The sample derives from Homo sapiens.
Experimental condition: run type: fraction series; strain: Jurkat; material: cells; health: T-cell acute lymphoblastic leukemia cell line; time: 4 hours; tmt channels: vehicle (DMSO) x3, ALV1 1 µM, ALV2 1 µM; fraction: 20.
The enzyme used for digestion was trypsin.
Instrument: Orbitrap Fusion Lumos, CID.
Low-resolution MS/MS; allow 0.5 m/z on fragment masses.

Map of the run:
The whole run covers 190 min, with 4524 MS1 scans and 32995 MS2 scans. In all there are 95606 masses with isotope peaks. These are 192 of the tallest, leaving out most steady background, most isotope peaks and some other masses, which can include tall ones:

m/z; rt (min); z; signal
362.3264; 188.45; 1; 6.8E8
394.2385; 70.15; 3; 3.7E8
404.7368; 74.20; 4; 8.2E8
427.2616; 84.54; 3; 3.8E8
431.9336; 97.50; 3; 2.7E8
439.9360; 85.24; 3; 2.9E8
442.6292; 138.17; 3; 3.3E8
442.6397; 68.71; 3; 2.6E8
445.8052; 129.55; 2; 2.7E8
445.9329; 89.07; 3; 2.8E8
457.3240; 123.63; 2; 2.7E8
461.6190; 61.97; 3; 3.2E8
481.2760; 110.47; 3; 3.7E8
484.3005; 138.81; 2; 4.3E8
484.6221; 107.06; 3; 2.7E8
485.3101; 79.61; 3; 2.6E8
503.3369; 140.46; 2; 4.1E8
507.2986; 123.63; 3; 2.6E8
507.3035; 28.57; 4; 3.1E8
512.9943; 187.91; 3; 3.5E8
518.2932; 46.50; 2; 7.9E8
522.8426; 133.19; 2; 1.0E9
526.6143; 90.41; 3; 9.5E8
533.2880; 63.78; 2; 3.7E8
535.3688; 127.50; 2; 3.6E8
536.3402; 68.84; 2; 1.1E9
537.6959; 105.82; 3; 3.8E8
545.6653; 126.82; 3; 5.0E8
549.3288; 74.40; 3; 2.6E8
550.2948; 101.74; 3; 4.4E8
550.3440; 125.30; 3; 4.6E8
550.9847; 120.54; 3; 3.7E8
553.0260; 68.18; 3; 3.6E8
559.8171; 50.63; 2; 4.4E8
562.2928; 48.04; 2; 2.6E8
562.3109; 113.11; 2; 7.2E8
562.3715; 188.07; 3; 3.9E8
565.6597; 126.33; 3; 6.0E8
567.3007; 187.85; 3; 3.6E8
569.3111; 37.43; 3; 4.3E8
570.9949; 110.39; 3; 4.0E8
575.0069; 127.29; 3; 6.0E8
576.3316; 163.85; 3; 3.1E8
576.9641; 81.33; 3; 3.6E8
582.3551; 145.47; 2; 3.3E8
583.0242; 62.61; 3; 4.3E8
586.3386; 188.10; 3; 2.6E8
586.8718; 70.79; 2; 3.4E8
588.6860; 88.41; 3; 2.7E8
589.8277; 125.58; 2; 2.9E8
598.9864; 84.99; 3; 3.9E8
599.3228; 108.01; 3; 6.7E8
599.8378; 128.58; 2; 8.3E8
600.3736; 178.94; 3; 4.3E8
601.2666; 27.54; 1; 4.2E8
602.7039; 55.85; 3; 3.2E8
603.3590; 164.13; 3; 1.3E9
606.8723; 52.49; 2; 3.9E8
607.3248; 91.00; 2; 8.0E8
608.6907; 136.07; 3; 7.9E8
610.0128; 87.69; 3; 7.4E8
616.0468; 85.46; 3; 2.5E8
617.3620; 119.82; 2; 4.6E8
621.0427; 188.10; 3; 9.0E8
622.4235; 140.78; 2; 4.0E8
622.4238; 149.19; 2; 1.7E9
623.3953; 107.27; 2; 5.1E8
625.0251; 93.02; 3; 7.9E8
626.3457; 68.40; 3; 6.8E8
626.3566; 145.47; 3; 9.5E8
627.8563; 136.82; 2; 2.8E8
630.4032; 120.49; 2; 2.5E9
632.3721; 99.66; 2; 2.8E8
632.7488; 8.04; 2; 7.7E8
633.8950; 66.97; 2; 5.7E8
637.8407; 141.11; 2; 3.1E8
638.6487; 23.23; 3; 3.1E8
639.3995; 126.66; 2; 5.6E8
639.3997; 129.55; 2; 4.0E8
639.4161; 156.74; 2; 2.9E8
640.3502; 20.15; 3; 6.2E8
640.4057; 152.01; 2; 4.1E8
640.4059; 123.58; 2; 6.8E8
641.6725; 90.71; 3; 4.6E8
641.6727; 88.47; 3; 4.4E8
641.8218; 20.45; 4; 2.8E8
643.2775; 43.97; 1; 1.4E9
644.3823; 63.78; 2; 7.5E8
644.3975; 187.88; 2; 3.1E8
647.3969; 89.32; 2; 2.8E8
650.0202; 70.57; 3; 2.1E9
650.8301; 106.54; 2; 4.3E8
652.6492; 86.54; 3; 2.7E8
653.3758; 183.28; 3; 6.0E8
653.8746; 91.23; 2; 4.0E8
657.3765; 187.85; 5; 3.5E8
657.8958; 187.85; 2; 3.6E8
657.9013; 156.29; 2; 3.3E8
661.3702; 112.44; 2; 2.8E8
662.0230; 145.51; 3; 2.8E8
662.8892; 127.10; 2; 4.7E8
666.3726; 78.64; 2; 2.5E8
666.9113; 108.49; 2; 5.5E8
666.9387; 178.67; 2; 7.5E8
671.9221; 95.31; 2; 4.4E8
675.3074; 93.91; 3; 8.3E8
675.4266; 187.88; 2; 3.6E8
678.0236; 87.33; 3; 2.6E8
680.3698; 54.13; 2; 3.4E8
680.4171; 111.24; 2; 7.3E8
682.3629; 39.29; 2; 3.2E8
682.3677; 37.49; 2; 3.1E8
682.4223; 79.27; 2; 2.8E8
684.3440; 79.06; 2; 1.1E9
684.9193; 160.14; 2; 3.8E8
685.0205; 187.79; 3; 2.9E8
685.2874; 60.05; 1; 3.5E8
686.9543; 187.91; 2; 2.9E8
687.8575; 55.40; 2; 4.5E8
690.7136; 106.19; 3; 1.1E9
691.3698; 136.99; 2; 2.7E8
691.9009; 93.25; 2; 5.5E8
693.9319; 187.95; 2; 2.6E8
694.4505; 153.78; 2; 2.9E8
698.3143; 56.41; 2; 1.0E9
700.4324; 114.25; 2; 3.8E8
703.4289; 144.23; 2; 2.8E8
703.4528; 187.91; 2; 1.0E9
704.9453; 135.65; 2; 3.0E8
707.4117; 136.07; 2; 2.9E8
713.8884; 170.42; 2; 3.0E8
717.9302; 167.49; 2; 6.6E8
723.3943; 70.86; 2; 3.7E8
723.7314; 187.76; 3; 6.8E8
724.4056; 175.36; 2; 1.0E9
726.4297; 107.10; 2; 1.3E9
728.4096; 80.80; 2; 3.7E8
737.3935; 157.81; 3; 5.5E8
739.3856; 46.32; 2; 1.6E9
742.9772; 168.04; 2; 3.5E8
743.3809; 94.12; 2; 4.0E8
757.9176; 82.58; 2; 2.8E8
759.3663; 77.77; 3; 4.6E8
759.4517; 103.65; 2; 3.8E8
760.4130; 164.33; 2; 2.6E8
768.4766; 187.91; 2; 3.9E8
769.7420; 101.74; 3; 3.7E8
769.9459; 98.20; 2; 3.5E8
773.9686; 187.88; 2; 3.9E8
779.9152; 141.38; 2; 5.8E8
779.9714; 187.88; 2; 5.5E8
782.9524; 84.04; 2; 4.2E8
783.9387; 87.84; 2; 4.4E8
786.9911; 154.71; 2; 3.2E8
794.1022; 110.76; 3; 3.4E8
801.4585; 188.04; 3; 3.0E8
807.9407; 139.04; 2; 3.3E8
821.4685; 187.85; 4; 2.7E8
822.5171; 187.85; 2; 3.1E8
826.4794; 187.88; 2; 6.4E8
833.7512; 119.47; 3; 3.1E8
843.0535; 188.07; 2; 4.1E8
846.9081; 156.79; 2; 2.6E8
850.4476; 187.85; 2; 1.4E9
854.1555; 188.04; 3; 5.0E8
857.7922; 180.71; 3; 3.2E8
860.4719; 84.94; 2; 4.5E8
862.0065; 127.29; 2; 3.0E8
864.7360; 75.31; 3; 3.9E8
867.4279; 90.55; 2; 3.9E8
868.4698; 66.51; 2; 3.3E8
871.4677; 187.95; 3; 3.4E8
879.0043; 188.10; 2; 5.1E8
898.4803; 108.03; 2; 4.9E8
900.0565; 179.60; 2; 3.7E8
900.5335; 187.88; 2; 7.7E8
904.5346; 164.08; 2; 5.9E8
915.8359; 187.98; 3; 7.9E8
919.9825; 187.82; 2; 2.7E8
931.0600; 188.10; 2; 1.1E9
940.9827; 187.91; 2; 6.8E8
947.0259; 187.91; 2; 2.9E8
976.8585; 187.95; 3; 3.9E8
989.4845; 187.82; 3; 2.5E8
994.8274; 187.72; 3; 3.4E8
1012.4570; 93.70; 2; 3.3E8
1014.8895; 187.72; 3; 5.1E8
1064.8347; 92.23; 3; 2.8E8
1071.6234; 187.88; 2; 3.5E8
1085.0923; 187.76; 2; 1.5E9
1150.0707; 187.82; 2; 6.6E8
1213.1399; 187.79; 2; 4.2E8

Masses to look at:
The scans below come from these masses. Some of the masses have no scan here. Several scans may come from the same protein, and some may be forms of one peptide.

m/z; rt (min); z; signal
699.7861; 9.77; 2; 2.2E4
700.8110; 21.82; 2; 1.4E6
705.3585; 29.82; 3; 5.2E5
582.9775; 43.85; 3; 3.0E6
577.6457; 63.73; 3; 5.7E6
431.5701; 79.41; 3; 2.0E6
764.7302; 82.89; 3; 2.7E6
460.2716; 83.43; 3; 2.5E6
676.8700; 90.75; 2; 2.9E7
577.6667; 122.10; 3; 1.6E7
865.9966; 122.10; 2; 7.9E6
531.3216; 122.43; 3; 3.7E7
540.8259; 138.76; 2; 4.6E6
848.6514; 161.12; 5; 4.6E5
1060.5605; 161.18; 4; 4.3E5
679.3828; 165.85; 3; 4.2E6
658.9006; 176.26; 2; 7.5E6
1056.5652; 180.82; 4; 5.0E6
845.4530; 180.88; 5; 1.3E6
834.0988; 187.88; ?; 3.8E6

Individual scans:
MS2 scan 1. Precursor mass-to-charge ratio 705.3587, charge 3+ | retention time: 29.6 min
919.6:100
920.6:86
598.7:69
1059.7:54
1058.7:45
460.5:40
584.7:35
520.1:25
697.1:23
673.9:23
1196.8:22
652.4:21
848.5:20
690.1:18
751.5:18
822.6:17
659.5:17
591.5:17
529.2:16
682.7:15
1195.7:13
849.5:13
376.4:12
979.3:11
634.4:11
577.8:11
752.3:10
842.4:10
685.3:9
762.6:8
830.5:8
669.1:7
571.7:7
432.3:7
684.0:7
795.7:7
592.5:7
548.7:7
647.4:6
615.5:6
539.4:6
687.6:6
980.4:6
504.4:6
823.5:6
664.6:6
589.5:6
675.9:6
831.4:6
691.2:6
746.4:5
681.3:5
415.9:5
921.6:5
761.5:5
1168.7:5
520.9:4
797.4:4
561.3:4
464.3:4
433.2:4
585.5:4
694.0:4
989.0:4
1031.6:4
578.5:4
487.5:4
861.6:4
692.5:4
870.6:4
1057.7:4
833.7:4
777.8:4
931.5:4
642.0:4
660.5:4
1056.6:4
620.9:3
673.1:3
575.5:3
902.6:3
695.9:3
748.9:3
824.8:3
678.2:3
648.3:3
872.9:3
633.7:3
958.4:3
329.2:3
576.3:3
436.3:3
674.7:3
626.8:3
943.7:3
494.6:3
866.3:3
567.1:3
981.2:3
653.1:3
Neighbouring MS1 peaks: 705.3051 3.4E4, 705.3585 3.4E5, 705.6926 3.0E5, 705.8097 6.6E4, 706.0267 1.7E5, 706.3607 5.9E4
Top candidate: (tmt)-SDEEASPLHPAC(cam)SQK(tmt), very high
Protein: Pleckstrin homology domain-containing family M member 2 (PLEKHM2, Q8IWE5)
Marked peaks: 376.4 is y1 | 504.4 is y2 | 591.5 is y3 | 751.5 is y4 | 822.6 is y5 | 919.6 is y6 | 460.5 is y6(2+) | 1056.6 is y7 | 529.2 is y7(2+) | 842.4 is y13(2+) | 432.3 is b2 | 561.3 is b3 | 761.5 is b5 | 848.5 is b6 | 1058.7 is b8 | 1195.7 is b9 | 598.7 is b9(2+) | 682.7 is b11(2+) | 762.6 is b12(2+) | 520.1 is y7-H2O(2+) | 830.5 is b6-H2O | 592.5 is y3 M+1 | 752.3 is y4 M+1 | 823.5 is y5 M+1 | 849.5 is b6 M+1

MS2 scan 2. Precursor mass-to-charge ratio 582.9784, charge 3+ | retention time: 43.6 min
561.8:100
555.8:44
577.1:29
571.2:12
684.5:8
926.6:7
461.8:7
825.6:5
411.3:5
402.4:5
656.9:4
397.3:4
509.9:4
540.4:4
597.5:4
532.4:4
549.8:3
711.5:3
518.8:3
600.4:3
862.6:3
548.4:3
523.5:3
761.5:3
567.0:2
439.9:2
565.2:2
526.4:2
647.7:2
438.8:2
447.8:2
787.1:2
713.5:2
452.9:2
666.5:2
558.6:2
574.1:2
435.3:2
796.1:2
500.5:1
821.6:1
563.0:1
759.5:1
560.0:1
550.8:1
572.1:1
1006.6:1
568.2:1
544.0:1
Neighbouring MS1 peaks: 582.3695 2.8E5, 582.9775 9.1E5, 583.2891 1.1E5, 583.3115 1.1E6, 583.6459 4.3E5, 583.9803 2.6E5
Top candidate: (tmt)-PAQASHTNYLLM(ox)R, very high
Protein: General transcription factor 3C polypeptide 1 (GTF3C1, Q12789)
Marked peaks: 548.4 is y4 | 711.5 is y5 | 825.6 is y6 | 926.6 is y7 | 532.4 is y8(2+) | 526.4 is b3 | 597.5 is b4 | 684.5 is b5 | 821.6 is b6 | 411.3 is b6(2+) | 461.8 is b7(2+) | 518.8 is b8(2+) | 600.4 is b9(2+) | 656.9 is b10(2+) | 509.9 is b8-H2O(2+) | 577.1 is precursor-H2O(3+)

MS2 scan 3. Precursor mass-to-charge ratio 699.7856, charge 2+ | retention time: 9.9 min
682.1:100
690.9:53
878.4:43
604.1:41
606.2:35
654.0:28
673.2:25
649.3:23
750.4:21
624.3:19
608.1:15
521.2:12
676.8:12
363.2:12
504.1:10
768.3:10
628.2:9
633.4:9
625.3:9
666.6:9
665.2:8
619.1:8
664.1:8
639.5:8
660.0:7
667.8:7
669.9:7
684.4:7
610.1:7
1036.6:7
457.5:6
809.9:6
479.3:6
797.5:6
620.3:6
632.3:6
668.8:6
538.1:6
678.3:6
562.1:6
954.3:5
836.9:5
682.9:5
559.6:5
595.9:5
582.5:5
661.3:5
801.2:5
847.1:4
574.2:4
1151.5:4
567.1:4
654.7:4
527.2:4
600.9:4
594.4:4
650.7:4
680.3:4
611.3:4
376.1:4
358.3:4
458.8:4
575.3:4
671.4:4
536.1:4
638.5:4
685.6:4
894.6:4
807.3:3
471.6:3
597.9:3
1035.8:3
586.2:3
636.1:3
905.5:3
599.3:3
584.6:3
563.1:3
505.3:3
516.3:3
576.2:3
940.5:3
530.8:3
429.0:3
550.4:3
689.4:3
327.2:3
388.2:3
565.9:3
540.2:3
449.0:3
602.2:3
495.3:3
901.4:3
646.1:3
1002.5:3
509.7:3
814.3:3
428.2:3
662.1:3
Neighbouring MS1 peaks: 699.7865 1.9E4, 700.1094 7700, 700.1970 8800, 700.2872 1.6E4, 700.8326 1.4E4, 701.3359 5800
Top candidate: (tmt)-DC(cam)GSTGAGTDND, very high
Protein: BEN domain-containing protein 3 (BEND3, Q5T5X7)
Marked peaks: 363.2 is y3 | 521.2 is y5 | 807.3 is b6 | 878.4 is b7 | 1151.5 is b10 | 574.2 is y6-H2O | 649.3 is y7 or b4 | 750.4 is y8 or b5 | 690.9 is precursor-H2O(2+)

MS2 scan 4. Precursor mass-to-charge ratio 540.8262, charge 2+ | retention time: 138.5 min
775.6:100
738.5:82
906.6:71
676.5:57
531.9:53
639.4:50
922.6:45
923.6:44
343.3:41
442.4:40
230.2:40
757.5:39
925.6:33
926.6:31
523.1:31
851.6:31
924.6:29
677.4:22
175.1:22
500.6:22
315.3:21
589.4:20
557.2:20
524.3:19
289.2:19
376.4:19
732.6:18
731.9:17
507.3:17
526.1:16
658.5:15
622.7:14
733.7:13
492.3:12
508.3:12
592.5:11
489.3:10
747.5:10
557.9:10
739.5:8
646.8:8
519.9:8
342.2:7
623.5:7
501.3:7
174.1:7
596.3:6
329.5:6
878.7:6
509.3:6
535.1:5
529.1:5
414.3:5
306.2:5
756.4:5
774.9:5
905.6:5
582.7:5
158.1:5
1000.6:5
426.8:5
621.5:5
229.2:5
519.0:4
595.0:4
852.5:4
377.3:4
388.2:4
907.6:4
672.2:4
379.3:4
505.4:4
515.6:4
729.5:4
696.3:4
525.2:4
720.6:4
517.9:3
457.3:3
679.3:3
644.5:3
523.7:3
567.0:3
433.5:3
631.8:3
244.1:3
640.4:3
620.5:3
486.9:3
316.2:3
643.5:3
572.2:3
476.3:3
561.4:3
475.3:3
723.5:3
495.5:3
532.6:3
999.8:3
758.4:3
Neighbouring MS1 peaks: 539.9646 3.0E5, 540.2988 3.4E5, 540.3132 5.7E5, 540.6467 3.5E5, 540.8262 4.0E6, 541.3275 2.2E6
Top candidate: (tmt)-LVFSVMR, very high
Protein: Unhealthy ribosome biogenesis protein 2 homolog (URB2, Q14146)
Marked peaks: 175.1 is y1 | 306.2 is y2 | 492.3 is y4 | 639.4 is y5 | 738.5 is y6 | 343.3 is b1 | 442.4 is b2 | 589.4 is b3 | 676.5 is b4 | 775.6 is b5 | 906.6 is b6 | 289.2 is y2-NH3 | 388.2 is y3-NH3 | 475.3 is y4-NH3 | 658.5 is b4-H2O | 757.5 is b5-H2O | 315.3 is a1 | 414.3 is a2 | 561.4 is a3 | 747.5 is a5 | 531.9 is precursor-H2O(2+) | 640.4 is y5 M+1 | 677.4 is b4 M+1 | 739.5 is y6 M+1 | 758.4 is b5-H2O M+1 | 907.6 is b6 M+1

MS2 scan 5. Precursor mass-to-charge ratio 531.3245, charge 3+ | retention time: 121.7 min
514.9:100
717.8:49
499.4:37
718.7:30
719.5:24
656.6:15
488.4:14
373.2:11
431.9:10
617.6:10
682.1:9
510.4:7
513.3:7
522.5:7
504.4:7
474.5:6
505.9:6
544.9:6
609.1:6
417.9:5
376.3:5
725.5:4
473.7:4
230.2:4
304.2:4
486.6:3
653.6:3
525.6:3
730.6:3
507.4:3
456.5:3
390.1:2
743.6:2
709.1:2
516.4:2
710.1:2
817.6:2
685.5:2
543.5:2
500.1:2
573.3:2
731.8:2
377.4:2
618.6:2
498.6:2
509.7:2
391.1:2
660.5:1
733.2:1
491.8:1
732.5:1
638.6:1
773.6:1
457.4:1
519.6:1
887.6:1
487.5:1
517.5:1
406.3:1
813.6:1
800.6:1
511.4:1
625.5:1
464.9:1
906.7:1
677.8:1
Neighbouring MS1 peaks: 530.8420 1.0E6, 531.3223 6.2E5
Top candidate: FRSLLLNMLQK(tmt), moderate
Protein: CBP80/20-dependent translation initiation factor (CTIF, O43310), if the peptide is right
Marked peaks: 376.3 is y1 | 617.6 is y3 | 431.9 is y5(2+) | 304.2 is b2 | 730.6 is b6 | 609.1 is b10(2+) | 373.2 is b3-H2O | 488.4 is y6(2+) or b8(2+) | 618.6 is y3 M+1

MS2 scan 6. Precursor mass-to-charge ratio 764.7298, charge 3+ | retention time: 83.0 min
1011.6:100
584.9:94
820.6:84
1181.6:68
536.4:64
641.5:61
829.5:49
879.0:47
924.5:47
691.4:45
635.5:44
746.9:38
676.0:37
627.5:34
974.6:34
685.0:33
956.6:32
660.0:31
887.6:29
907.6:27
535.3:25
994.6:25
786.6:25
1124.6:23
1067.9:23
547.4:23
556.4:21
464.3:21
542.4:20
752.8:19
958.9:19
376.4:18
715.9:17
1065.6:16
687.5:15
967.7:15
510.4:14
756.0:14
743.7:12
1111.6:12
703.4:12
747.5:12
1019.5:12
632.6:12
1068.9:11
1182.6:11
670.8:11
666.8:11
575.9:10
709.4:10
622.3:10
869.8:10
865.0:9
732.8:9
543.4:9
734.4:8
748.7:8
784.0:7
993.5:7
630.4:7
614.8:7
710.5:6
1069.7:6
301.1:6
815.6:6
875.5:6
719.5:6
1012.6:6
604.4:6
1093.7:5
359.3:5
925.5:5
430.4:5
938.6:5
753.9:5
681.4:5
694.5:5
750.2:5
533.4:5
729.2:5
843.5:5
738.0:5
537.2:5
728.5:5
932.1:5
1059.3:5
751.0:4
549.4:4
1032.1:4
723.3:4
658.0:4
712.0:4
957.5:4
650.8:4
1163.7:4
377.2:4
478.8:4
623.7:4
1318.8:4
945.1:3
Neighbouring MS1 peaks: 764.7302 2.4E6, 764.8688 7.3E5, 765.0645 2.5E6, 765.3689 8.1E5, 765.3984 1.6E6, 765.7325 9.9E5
Top candidate: (tmt)-EALSGVTSHGLSC(cam)EVC(cam)K(tmt), very high
Protein: Diacylglycerol kinase delta (DGKD, Q16760)
Marked peaks: 376.4 is y1 | 536.4 is y2 | 635.5 is y3 | 924.5 is y5 | 1011.6 is y6 | 1124.6 is y7 | 1181.6 is y8 | 1318.8 is y9 | 660.0 is y9(2+) | 703.4 is y10(2+) | 875.5 is y14(2+) | 932.1 is y15(2+) | 967.7 is y16(2+) | 430.4 is b2 | 630.4 is b4 | 687.5 is b5 | 786.6 is b6 | 887.6 is b7 | 974.6 is b8 | 1111.6 is b9 | 556.4 is b9(2+) | 584.9 is b10(2+) | 641.5 is b11(2+) | 685.0 is b12(2+) | 829.5 is b14(2+) | 879.0 is b15(2+) | 747.5 is y4-NH3 | 907.6 is y5-NH3 | 993.5 is y6-H2O | 994.6 is y6-NH3 | 1163.7 is y8-H2O | 956.6 is b8-H2O | 478.8 is b8-H2O(2+) | 547.4 is b9-H2O(2+) | 575.9 is b10-H2O(2+) | 632.6 is b11-H2O(2+) | 676.0 is b12-H2O(2+) | 756.0 is b13-H2O(2+) | 820.6 is b14-H2O(2+) | 377.2 is y1 M+1 | 537.2 is y2 M+1 | 925.5 is y5 M+1 | 957.5 is b8-H2O M+1 | 1012.6 is y6 M+1 | 1182.6 is y8 M+1

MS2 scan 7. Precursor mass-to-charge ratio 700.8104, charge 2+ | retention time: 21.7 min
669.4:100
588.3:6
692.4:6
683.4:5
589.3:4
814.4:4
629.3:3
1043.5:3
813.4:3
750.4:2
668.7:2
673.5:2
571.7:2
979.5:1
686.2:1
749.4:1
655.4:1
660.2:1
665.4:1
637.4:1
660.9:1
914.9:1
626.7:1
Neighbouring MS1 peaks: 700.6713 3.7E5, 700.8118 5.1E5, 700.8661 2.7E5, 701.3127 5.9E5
Top candidate: (tmt)-ENDC(cam)M(ox)FPSR, low
Protein: Protein O-glucosyltransferase 1 (POGLUT1, Q8NBL1), if the peptide is right
Marked peaks: 813.4 is y6 | 588.3 is b3

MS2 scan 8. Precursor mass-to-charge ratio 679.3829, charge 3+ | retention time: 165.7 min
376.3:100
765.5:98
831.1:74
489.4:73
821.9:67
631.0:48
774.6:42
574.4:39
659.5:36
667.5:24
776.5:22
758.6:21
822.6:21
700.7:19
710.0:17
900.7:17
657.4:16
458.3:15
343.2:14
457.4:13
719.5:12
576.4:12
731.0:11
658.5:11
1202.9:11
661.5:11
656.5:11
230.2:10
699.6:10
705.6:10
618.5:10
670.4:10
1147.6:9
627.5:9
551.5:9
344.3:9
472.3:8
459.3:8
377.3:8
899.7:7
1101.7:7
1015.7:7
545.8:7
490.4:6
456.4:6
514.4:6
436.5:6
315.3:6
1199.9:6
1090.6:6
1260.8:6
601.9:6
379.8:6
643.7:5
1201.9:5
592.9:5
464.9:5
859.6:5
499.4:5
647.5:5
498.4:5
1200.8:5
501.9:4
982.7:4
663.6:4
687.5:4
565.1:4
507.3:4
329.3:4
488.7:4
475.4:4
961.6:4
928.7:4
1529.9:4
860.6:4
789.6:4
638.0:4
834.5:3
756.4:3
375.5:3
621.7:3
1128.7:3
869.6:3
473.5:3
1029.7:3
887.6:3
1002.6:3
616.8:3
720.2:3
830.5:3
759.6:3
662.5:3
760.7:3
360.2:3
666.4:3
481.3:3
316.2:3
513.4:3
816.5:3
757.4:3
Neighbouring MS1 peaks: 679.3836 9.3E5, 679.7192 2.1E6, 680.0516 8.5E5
Top candidate: (tmt)-VPSFETAEGIGTELK(tmt), very high
Protein: Proton-coupled zinc antiporter SLC30A9, mitochondrial (SLC30A9, Q6PML9)
Marked peaks: 376.3 is y1 | 489.4 is y2 | 618.5 is y3 | 719.5 is y4 | 776.5 is y5 | 329.3 is b1 | 513.4 is b3 | 789.6 is b5 | 961.6 is b7 | 481.3 is b7(2+) | 1090.6 is b8 | 545.8 is b8(2+) | 1147.6 is b9 | 1260.8 is b10 | 631.0 is b10(2+) | 659.5 is b11(2+) | 710.0 is b12(2+) | 774.6 is b13(2+) | 831.1 is b14(2+) | 758.6 is y5-H2O | 765.5 is b13-H2O(2+) | 821.9 is b14-H2O(2+) | 472.3 is b7-H2O(2+) or y2-NH3 | 377.3 is y1 M+1 | 490.4 is y2 M+1

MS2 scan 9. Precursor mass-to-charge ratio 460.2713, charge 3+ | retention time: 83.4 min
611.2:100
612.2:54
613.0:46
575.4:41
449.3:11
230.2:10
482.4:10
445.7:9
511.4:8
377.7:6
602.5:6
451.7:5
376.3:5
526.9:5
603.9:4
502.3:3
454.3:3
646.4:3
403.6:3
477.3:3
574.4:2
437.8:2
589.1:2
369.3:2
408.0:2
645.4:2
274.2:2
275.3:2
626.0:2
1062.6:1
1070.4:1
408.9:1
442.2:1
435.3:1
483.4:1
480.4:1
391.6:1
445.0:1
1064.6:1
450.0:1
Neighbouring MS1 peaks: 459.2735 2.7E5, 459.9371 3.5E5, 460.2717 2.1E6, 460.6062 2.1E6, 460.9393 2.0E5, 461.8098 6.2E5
Top candidate: unassigned

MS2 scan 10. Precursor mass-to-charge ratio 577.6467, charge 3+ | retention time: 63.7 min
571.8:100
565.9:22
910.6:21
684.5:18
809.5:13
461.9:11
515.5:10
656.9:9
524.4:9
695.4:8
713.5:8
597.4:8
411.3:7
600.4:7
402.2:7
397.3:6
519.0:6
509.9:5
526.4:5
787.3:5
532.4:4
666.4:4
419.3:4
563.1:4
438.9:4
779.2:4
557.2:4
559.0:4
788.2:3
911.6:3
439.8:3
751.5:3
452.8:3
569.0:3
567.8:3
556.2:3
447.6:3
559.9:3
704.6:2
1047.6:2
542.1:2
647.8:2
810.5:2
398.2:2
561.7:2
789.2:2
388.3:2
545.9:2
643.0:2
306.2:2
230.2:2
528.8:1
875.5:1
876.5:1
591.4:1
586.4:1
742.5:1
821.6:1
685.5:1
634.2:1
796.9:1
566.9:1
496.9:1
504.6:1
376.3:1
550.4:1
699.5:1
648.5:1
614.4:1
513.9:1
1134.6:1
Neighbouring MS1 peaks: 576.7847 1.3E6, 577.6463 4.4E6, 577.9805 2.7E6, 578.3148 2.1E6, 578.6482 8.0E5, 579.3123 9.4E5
Relative to scan 2, the neutral mass is about 16.00 Da lighter. The peaks in common include that scan's b4, b5, b6, b6(2+), b7(2+), b8(2+), b9(2+) and b10(2+). Shifted by that mass, divided by the ion's charge: scan 2's y4 to 532.4, y5 to 695.4, y6 to 809.5, y7 to 910.6, y8(2+) to 524.4.
Top candidate: (tmt)-PAQASHTNYLLMR, very high
Protein: General transcription factor 3C polypeptide 1 (GTF3C1, Q12789)
Marked peaks: 419.3 is y3 | 532.4 is y4 | 695.4 is y5 | 809.5 is y6 | 910.6 is y7 | 1047.6 is y8 | 524.4 is y8(2+) | 1134.6 is y9 | 567.8 is y9(2+) | 526.4 is b3 | 597.4 is b4 | 684.5 is b5 | 821.6 is b6 | 411.3 is b6(2+) | 461.9 is b7(2+) | 519.0 is b8(2+) | 600.4 is b9(2+) | 656.9 is b10(2+) | 713.5 is b11(2+) | 666.4 is b5-H2O | 452.8 is b7-H2O(2+) | 515.5 is y8-H2O(2+) or y4-NH3 | 571.8 is precursor-H2O(3+) | 685.5 is b5 M+1 | 810.5 is y6 M+1 | 911.6 is y7 M+1

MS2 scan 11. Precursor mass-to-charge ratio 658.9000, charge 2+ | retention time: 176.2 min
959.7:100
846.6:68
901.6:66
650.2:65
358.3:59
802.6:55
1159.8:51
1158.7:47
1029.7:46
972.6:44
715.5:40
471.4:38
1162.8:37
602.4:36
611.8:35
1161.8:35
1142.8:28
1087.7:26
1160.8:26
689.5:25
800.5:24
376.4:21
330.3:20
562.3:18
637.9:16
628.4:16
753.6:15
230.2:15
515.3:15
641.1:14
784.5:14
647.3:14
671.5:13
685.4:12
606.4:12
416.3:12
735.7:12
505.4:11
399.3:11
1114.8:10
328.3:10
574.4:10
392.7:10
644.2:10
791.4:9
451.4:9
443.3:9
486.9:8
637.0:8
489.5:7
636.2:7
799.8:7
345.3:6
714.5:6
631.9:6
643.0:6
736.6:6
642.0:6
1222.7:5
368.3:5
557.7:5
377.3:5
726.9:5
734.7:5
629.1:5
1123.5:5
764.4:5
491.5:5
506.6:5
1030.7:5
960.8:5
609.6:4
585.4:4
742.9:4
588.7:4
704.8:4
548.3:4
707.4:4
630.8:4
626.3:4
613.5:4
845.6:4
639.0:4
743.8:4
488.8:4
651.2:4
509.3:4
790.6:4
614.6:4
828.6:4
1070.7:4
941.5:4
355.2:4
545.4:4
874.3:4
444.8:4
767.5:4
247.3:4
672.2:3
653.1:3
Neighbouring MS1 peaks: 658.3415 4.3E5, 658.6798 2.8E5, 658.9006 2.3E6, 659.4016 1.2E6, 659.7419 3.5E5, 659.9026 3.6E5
Top candidate: (tmt)-QLMSLVAGLR, very high
Protein: Peroxisomal ATPase PEX1 (PEX1, O43933)
Marked peaks: 345.3 is y3 | 416.3 is y4 | 515.3 is y5 | 628.4 is y6 | 715.5 is y7 | 846.6 is y8 | 959.7 is y9 | 358.3 is b1 | 471.4 is b2 | 602.4 is b3 | 689.5 is b4 | 802.6 is b5 | 901.6 is b6 | 972.6 is b7 | 1029.7 is b8 | 1142.8 is b9 | 328.3 is y3-NH3 | 399.3 is y4-NH3 | 828.6 is y8-H2O | 585.4 is b3-NH3 | 671.5 is b4-H2O | 784.5 is b5-H2O | 330.3 is a1 | 443.3 is a2 | 574.4 is a3 | 1114.8 is a9 | 650.2 is precursor-H2O(2+) | 960.8 is y9 M+1 | 1030.7 is b8 M+1

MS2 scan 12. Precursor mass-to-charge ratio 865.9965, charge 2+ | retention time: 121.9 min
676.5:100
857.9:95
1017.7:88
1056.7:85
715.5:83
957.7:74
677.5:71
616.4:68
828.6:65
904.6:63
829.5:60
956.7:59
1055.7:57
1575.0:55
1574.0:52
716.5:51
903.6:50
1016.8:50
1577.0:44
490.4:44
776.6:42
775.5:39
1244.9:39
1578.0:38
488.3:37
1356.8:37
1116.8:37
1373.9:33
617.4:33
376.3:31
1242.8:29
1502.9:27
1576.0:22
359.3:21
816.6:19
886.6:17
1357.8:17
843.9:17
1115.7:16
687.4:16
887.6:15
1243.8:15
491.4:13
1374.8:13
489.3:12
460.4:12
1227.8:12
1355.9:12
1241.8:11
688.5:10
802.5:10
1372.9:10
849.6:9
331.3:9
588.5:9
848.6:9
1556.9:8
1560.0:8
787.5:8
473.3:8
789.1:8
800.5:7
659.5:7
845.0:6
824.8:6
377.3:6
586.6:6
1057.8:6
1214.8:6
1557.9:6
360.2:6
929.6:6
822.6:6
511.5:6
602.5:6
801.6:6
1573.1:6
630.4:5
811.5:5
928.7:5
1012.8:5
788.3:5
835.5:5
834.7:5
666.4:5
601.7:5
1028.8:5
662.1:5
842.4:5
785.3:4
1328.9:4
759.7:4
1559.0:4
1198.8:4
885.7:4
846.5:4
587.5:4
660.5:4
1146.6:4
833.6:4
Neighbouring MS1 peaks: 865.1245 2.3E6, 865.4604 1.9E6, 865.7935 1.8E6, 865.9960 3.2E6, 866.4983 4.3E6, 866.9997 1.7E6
Top candidate: (tmt)-EEQVIQVWNK(tmt), very high
Protein: Protein PRRC2C (PRRC2C, Q9Y520)
Marked peaks: 376.3 is y1 | 490.4 is y2 | 676.5 is y3 | 775.5 is y4 | 903.6 is y5 | 1016.8 is y6 | 1115.7 is y7 | 1243.8 is y8 | 1372.9 is y9 | 359.3 is b1 | 488.3 is b2 | 616.4 is b3 | 715.5 is b4 | 828.6 is b5 | 956.7 is b6 | 1055.7 is b7 | 1241.8 is b8 | 1355.9 is b9 | 473.3 is y2-NH3 | 659.5 is y3-NH3 | 885.7 is y5-H2O | 886.6 is y5-NH3 | 811.5 is b5-NH3 | 331.3 is a1 | 460.4 is a2 | 588.5 is a3 | 687.4 is a4 | 928.7 is a6 | 360.2 is b1 M+1 | 377.3 is y1 M+1 | 489.3 is b2 M+1 | 491.4 is y2 M+1 | 617.4 is b3 M+1

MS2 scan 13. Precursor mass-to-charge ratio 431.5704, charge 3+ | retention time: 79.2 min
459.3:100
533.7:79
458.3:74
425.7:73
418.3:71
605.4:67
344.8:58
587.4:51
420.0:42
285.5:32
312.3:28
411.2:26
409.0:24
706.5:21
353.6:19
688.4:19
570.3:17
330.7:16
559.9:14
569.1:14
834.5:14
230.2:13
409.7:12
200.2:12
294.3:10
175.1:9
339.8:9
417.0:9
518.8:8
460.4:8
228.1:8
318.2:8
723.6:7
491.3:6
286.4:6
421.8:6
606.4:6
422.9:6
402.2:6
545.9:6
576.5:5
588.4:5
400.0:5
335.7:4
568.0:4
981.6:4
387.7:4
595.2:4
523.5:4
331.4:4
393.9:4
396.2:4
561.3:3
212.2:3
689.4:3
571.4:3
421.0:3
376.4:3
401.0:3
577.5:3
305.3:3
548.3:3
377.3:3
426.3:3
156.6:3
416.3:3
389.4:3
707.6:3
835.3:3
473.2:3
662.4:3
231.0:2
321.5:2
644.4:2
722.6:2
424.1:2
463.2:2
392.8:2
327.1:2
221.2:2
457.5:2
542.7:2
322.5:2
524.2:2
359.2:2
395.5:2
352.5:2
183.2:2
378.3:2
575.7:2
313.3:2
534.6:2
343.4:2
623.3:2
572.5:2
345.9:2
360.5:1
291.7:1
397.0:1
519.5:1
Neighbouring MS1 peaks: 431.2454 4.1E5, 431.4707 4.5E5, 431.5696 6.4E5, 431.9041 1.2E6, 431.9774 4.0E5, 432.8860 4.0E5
Top candidate: (tmt)-LDFTQFHR, very high
Protein: CBP80/20-dependent translation initiation factor (CTIF, O43310)
Marked peaks: 175.1 is y1 | 312.3 is y2 | 459.3 is y3 | 587.4 is y4 | 688.4 is y5 | 344.8 is y5(2+) | 418.3 is y6(2+) | 458.3 is b2 | 605.4 is b3 | 706.5 is b4 | 353.6 is b4(2+) | 834.5 is b5 | 981.6 is b6 | 559.9 is b7(2+) | 409.0 is b5-H2O(2+) | 294.3 is y4(2+) or y2-H2O | 425.7 is precursor-H2O(3+) | 460.4 is y3 M+1 | 588.4 is y4 M+1 | 606.4 is b3 M+1 | 689.4 is y5 M+1 | 707.6 is b4 M+1 | 835.3 is b5 M+1

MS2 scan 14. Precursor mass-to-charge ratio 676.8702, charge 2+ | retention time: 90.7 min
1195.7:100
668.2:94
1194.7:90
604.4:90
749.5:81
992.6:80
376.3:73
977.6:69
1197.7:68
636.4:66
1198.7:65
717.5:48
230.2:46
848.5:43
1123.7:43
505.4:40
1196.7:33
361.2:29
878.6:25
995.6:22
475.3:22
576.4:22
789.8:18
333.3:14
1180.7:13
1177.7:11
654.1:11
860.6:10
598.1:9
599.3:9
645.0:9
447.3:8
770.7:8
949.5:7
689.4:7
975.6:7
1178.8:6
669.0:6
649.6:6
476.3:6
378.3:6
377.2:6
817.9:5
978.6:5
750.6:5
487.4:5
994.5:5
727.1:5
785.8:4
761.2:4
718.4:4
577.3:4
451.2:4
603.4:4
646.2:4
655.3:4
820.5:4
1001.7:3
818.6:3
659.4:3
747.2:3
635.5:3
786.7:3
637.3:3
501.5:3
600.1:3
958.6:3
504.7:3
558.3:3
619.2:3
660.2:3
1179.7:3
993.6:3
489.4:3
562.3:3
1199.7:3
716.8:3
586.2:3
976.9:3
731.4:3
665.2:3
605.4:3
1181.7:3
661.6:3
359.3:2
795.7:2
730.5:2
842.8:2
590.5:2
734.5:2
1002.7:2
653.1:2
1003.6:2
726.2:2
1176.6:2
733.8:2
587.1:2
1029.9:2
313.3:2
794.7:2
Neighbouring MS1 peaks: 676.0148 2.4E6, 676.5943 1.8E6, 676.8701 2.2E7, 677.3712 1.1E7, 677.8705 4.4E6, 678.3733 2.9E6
Top candidate: (tmt)-MNELMEK(tmt), very high
Protein: HAUS augmin-like complex subunit 7 (HAUS7, Q99871)
Marked peaks: 376.3 is y1 | 505.4 is y2 | 636.4 is y3 | 749.5 is y4 | 878.6 is y5 | 992.6 is y6 | 361.2 is b1 | 475.3 is b2 | 604.4 is b3 | 717.5 is b4 | 848.5 is b5 | 977.6 is b6 | 359.3 is y1-NH3 | 487.4 is y2-H2O | 731.4 is y4-H2O | 860.6 is y5-H2O | 975.6 is y6-NH3 | 333.3 is a1 | 447.3 is a2 | 576.4 is a3 | 689.4 is a4 | 820.5 is a5 | 949.5 is a6 | 668.2 is precursor-H2O(2+) | 377.2 is y1 M+1 | 476.3 is b2 M+1 | 605.4 is b3 M+1 | 637.3 is y3 M+1 | 718.4 is b4 M+1 | 750.6 is y4 M+1 | 978.6 is b6 M+1 | 993.6 is y6 M+1

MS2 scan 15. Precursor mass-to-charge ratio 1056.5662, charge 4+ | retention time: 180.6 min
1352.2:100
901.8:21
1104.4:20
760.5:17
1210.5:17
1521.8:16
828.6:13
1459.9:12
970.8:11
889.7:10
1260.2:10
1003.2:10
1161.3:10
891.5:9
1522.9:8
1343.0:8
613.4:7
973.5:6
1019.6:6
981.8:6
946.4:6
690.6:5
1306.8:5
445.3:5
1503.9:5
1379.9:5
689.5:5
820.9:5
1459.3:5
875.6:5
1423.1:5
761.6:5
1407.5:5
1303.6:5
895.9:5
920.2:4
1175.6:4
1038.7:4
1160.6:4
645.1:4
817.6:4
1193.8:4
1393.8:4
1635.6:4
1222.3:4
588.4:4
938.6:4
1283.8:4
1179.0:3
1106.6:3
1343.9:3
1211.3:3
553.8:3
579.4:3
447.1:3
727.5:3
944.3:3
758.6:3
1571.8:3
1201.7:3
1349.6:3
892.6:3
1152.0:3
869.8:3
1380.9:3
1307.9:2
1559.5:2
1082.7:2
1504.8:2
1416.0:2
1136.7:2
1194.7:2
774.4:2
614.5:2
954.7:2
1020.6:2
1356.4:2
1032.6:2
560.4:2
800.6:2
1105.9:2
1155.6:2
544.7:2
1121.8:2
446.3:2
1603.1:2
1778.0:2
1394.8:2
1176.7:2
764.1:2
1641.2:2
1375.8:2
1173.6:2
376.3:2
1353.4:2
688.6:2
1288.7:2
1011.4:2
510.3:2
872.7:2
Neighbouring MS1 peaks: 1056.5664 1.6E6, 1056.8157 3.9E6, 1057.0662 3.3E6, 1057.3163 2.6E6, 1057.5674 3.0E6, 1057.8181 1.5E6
Top candidate: (tmt)-SQPAFMQSSLSQPSVVLSGTAIHNFPTVQHQELAK(tmt), very high
Protein: Protein PRRC2C (PRRC2C, Q9Y520)
Marked peaks: 560.4 is y3 | 689.5 is y4 | 817.6 is y5 | 954.7 is y6 | 1082.7 is y7 | 1379.9 is y10 | 889.7 is y13(2+) | 1104.4 is y18(2+) | 1160.6 is y19(2+) | 1210.5 is y20(2+) | 1352.2 is y23(2+) | 901.8 is y23(3+) | 1416.0 is y24(2+) | 1459.3 is y25(2+) | 1559.5 is y27(2+) | 445.3 is b2 | 613.4 is b4 | 760.5 is b5 | 891.5 is b6 | 1019.6 is b7 | 1106.6 is b8 | 1193.8 is b9 | 1306.8 is b10 | 1393.8 is b11 | 1423.1 is b25(2+) | 1635.6 is b29(2+) | 800.6 is y5-NH3 | 1503.9 is b12-H2O | 1521.8 is b12 or b27(2+) | 446.3 is b2 M+1 | 614.5 is b4 M+1 | 761.6 is b5 M+1 | 892.6 is b6 M+1 | 1020.6 is b7 M+1 | 1194.7 is b9 M+1 | 1307.9 is b10 M+1 | 1380.9 is y10 M+1 | 1394.8 is b11 M+1

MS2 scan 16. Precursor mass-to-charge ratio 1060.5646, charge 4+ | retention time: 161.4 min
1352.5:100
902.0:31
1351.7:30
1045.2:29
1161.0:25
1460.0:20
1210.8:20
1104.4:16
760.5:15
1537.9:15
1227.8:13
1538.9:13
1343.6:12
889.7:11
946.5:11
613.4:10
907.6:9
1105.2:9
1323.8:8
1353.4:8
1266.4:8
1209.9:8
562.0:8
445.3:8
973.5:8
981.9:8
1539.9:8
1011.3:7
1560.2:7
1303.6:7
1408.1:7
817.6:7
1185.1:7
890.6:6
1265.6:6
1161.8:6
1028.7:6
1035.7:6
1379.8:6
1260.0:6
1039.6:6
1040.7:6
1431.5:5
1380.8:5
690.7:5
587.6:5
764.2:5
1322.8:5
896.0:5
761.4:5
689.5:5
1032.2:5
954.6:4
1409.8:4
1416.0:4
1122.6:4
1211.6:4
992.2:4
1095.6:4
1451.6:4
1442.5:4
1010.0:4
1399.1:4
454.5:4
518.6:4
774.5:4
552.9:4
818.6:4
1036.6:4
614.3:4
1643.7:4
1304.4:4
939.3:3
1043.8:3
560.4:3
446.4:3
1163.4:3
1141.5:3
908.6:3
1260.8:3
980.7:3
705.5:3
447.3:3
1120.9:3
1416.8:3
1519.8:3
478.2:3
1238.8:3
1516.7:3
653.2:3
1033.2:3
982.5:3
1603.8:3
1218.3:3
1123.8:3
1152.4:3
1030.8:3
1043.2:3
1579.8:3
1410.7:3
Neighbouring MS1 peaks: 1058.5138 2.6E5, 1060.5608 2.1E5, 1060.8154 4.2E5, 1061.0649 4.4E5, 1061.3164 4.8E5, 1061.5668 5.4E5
Relative to scan 15, this peptide measures about 15.99 Da heavier. The peaks in common include scan 15's y4, y5, y6, y10, y13(2+), y18(2+), y23(2+) and y24(2+). Moved by the same mass: that scan's b6 to 907.6, b7 to 1035.7, b8 to 1122.6, b10 to 1322.8, b11 to 1409.8.
Top candidate: (tmt)-SQPAFM(ox)QSSLSQPSVVLSGTAIHNFPTVQHQELAK(tmt), very high
Protein: Protein PRRC2C (PRRC2C, Q9Y520)
Marked peaks: 560.4 is y3 | 689.5 is y4 | 817.6 is y5 | 954.6 is y6 | 1379.8 is y10 | 889.7 is y13(2+) | 946.5 is y14(2+) | 1104.4 is y18(2+) | 1351.7 is y23(2+) | 1416.0 is y24(2+) | 445.3 is b2 | 613.4 is b4 | 760.5 is b5 | 907.6 is b6 | 1035.7 is b7 | 1122.6 is b8 | 562.0 is b8(2+) | 1322.8 is b10 | 1409.8 is b11 | 1537.9 is b12 | 1161.0 is y19(2+) or y30(3+) | 614.3 is b4 M+1 | 761.4 is b5 M+1 | 818.6 is y5 M+1 | 908.6 is b6 M+1 | 1036.6 is b7 M+1 | 1380.8 is y10 M+1 | 1410.7 is b11 M+1 | 1538.9 is b12 M+1

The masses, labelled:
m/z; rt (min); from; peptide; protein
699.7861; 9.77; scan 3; (tmt)-DC(cam)GSTGAGTDND; BEND3
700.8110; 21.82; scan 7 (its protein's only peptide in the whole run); (tmt)-ENDC(cam)M(ox)FPSR (uncertain); POGLUT1, if the peptide is right (rests on one peptide)
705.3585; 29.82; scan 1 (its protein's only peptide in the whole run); (tmt)-SDEEASPLHPAC(cam)SQK(tmt); PLEKHM2 (rests on one peptide)
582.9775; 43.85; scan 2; (tmt)-PAQASHTNYLLM(ox)R; GTF3C1
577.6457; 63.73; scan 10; (tmt)-PAQASHTNYLLMR; GTF3C1
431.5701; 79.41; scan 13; (tmt)-LDFTQFHR; CTIF
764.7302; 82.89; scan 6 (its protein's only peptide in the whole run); (tmt)-EALSGVTSHGLSC(cam)EVC(cam)K(tmt); DGKD (rests on one peptide)
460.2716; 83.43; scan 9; unknown; -
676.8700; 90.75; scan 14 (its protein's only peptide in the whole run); (tmt)-MNELMEK(tmt); HAUS7 (rests on one peptide)
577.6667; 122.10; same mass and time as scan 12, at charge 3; (tmt)-EEQVIQVWNK(tmt); PRRC2C
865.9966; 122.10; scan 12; (tmt)-EEQVIQVWNK(tmt); PRRC2C
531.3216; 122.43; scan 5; FRSLLLNMLQK(tmt) (uncertain); CTIF, if the peptide is right
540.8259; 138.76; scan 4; (tmt)-LVFSVMR; URB2
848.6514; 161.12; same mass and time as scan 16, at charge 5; (tmt)-SQPAFM(ox)QSSLSQPSVVLSGTAIHNFPTVQHQELAK(tmt); PRRC2C
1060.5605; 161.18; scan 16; (tmt)-SQPAFM(ox)QSSLSQPSVVLSGTAIHNFPTVQHQELAK(tmt); PRRC2C
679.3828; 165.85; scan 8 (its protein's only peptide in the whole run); (tmt)-VPSFETAEGIGTELK(tmt); SLC30A9 (rests on one peptide)
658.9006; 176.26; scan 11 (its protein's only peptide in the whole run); (tmt)-QLMSLVAGLR; PEX1 (rests on one peptide)
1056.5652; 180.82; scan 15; (tmt)-SQPAFMQSSLSQPSVVLSGTAIHNFPTVQHQELAK(tmt); PRRC2C
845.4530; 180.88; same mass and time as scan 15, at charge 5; (tmt)-SQPAFMQSSLSQPSVVLSGTAIHNFPTVQHQELAK(tmt); PRRC2C
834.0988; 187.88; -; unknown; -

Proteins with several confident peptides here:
- Scans 12, 15 and 16: 2 peptides of Protein PRRC2C (PRRC2C, Q9Y520). These scans cover residues 1702-1711 and 2469-2503 of its 2896 residues.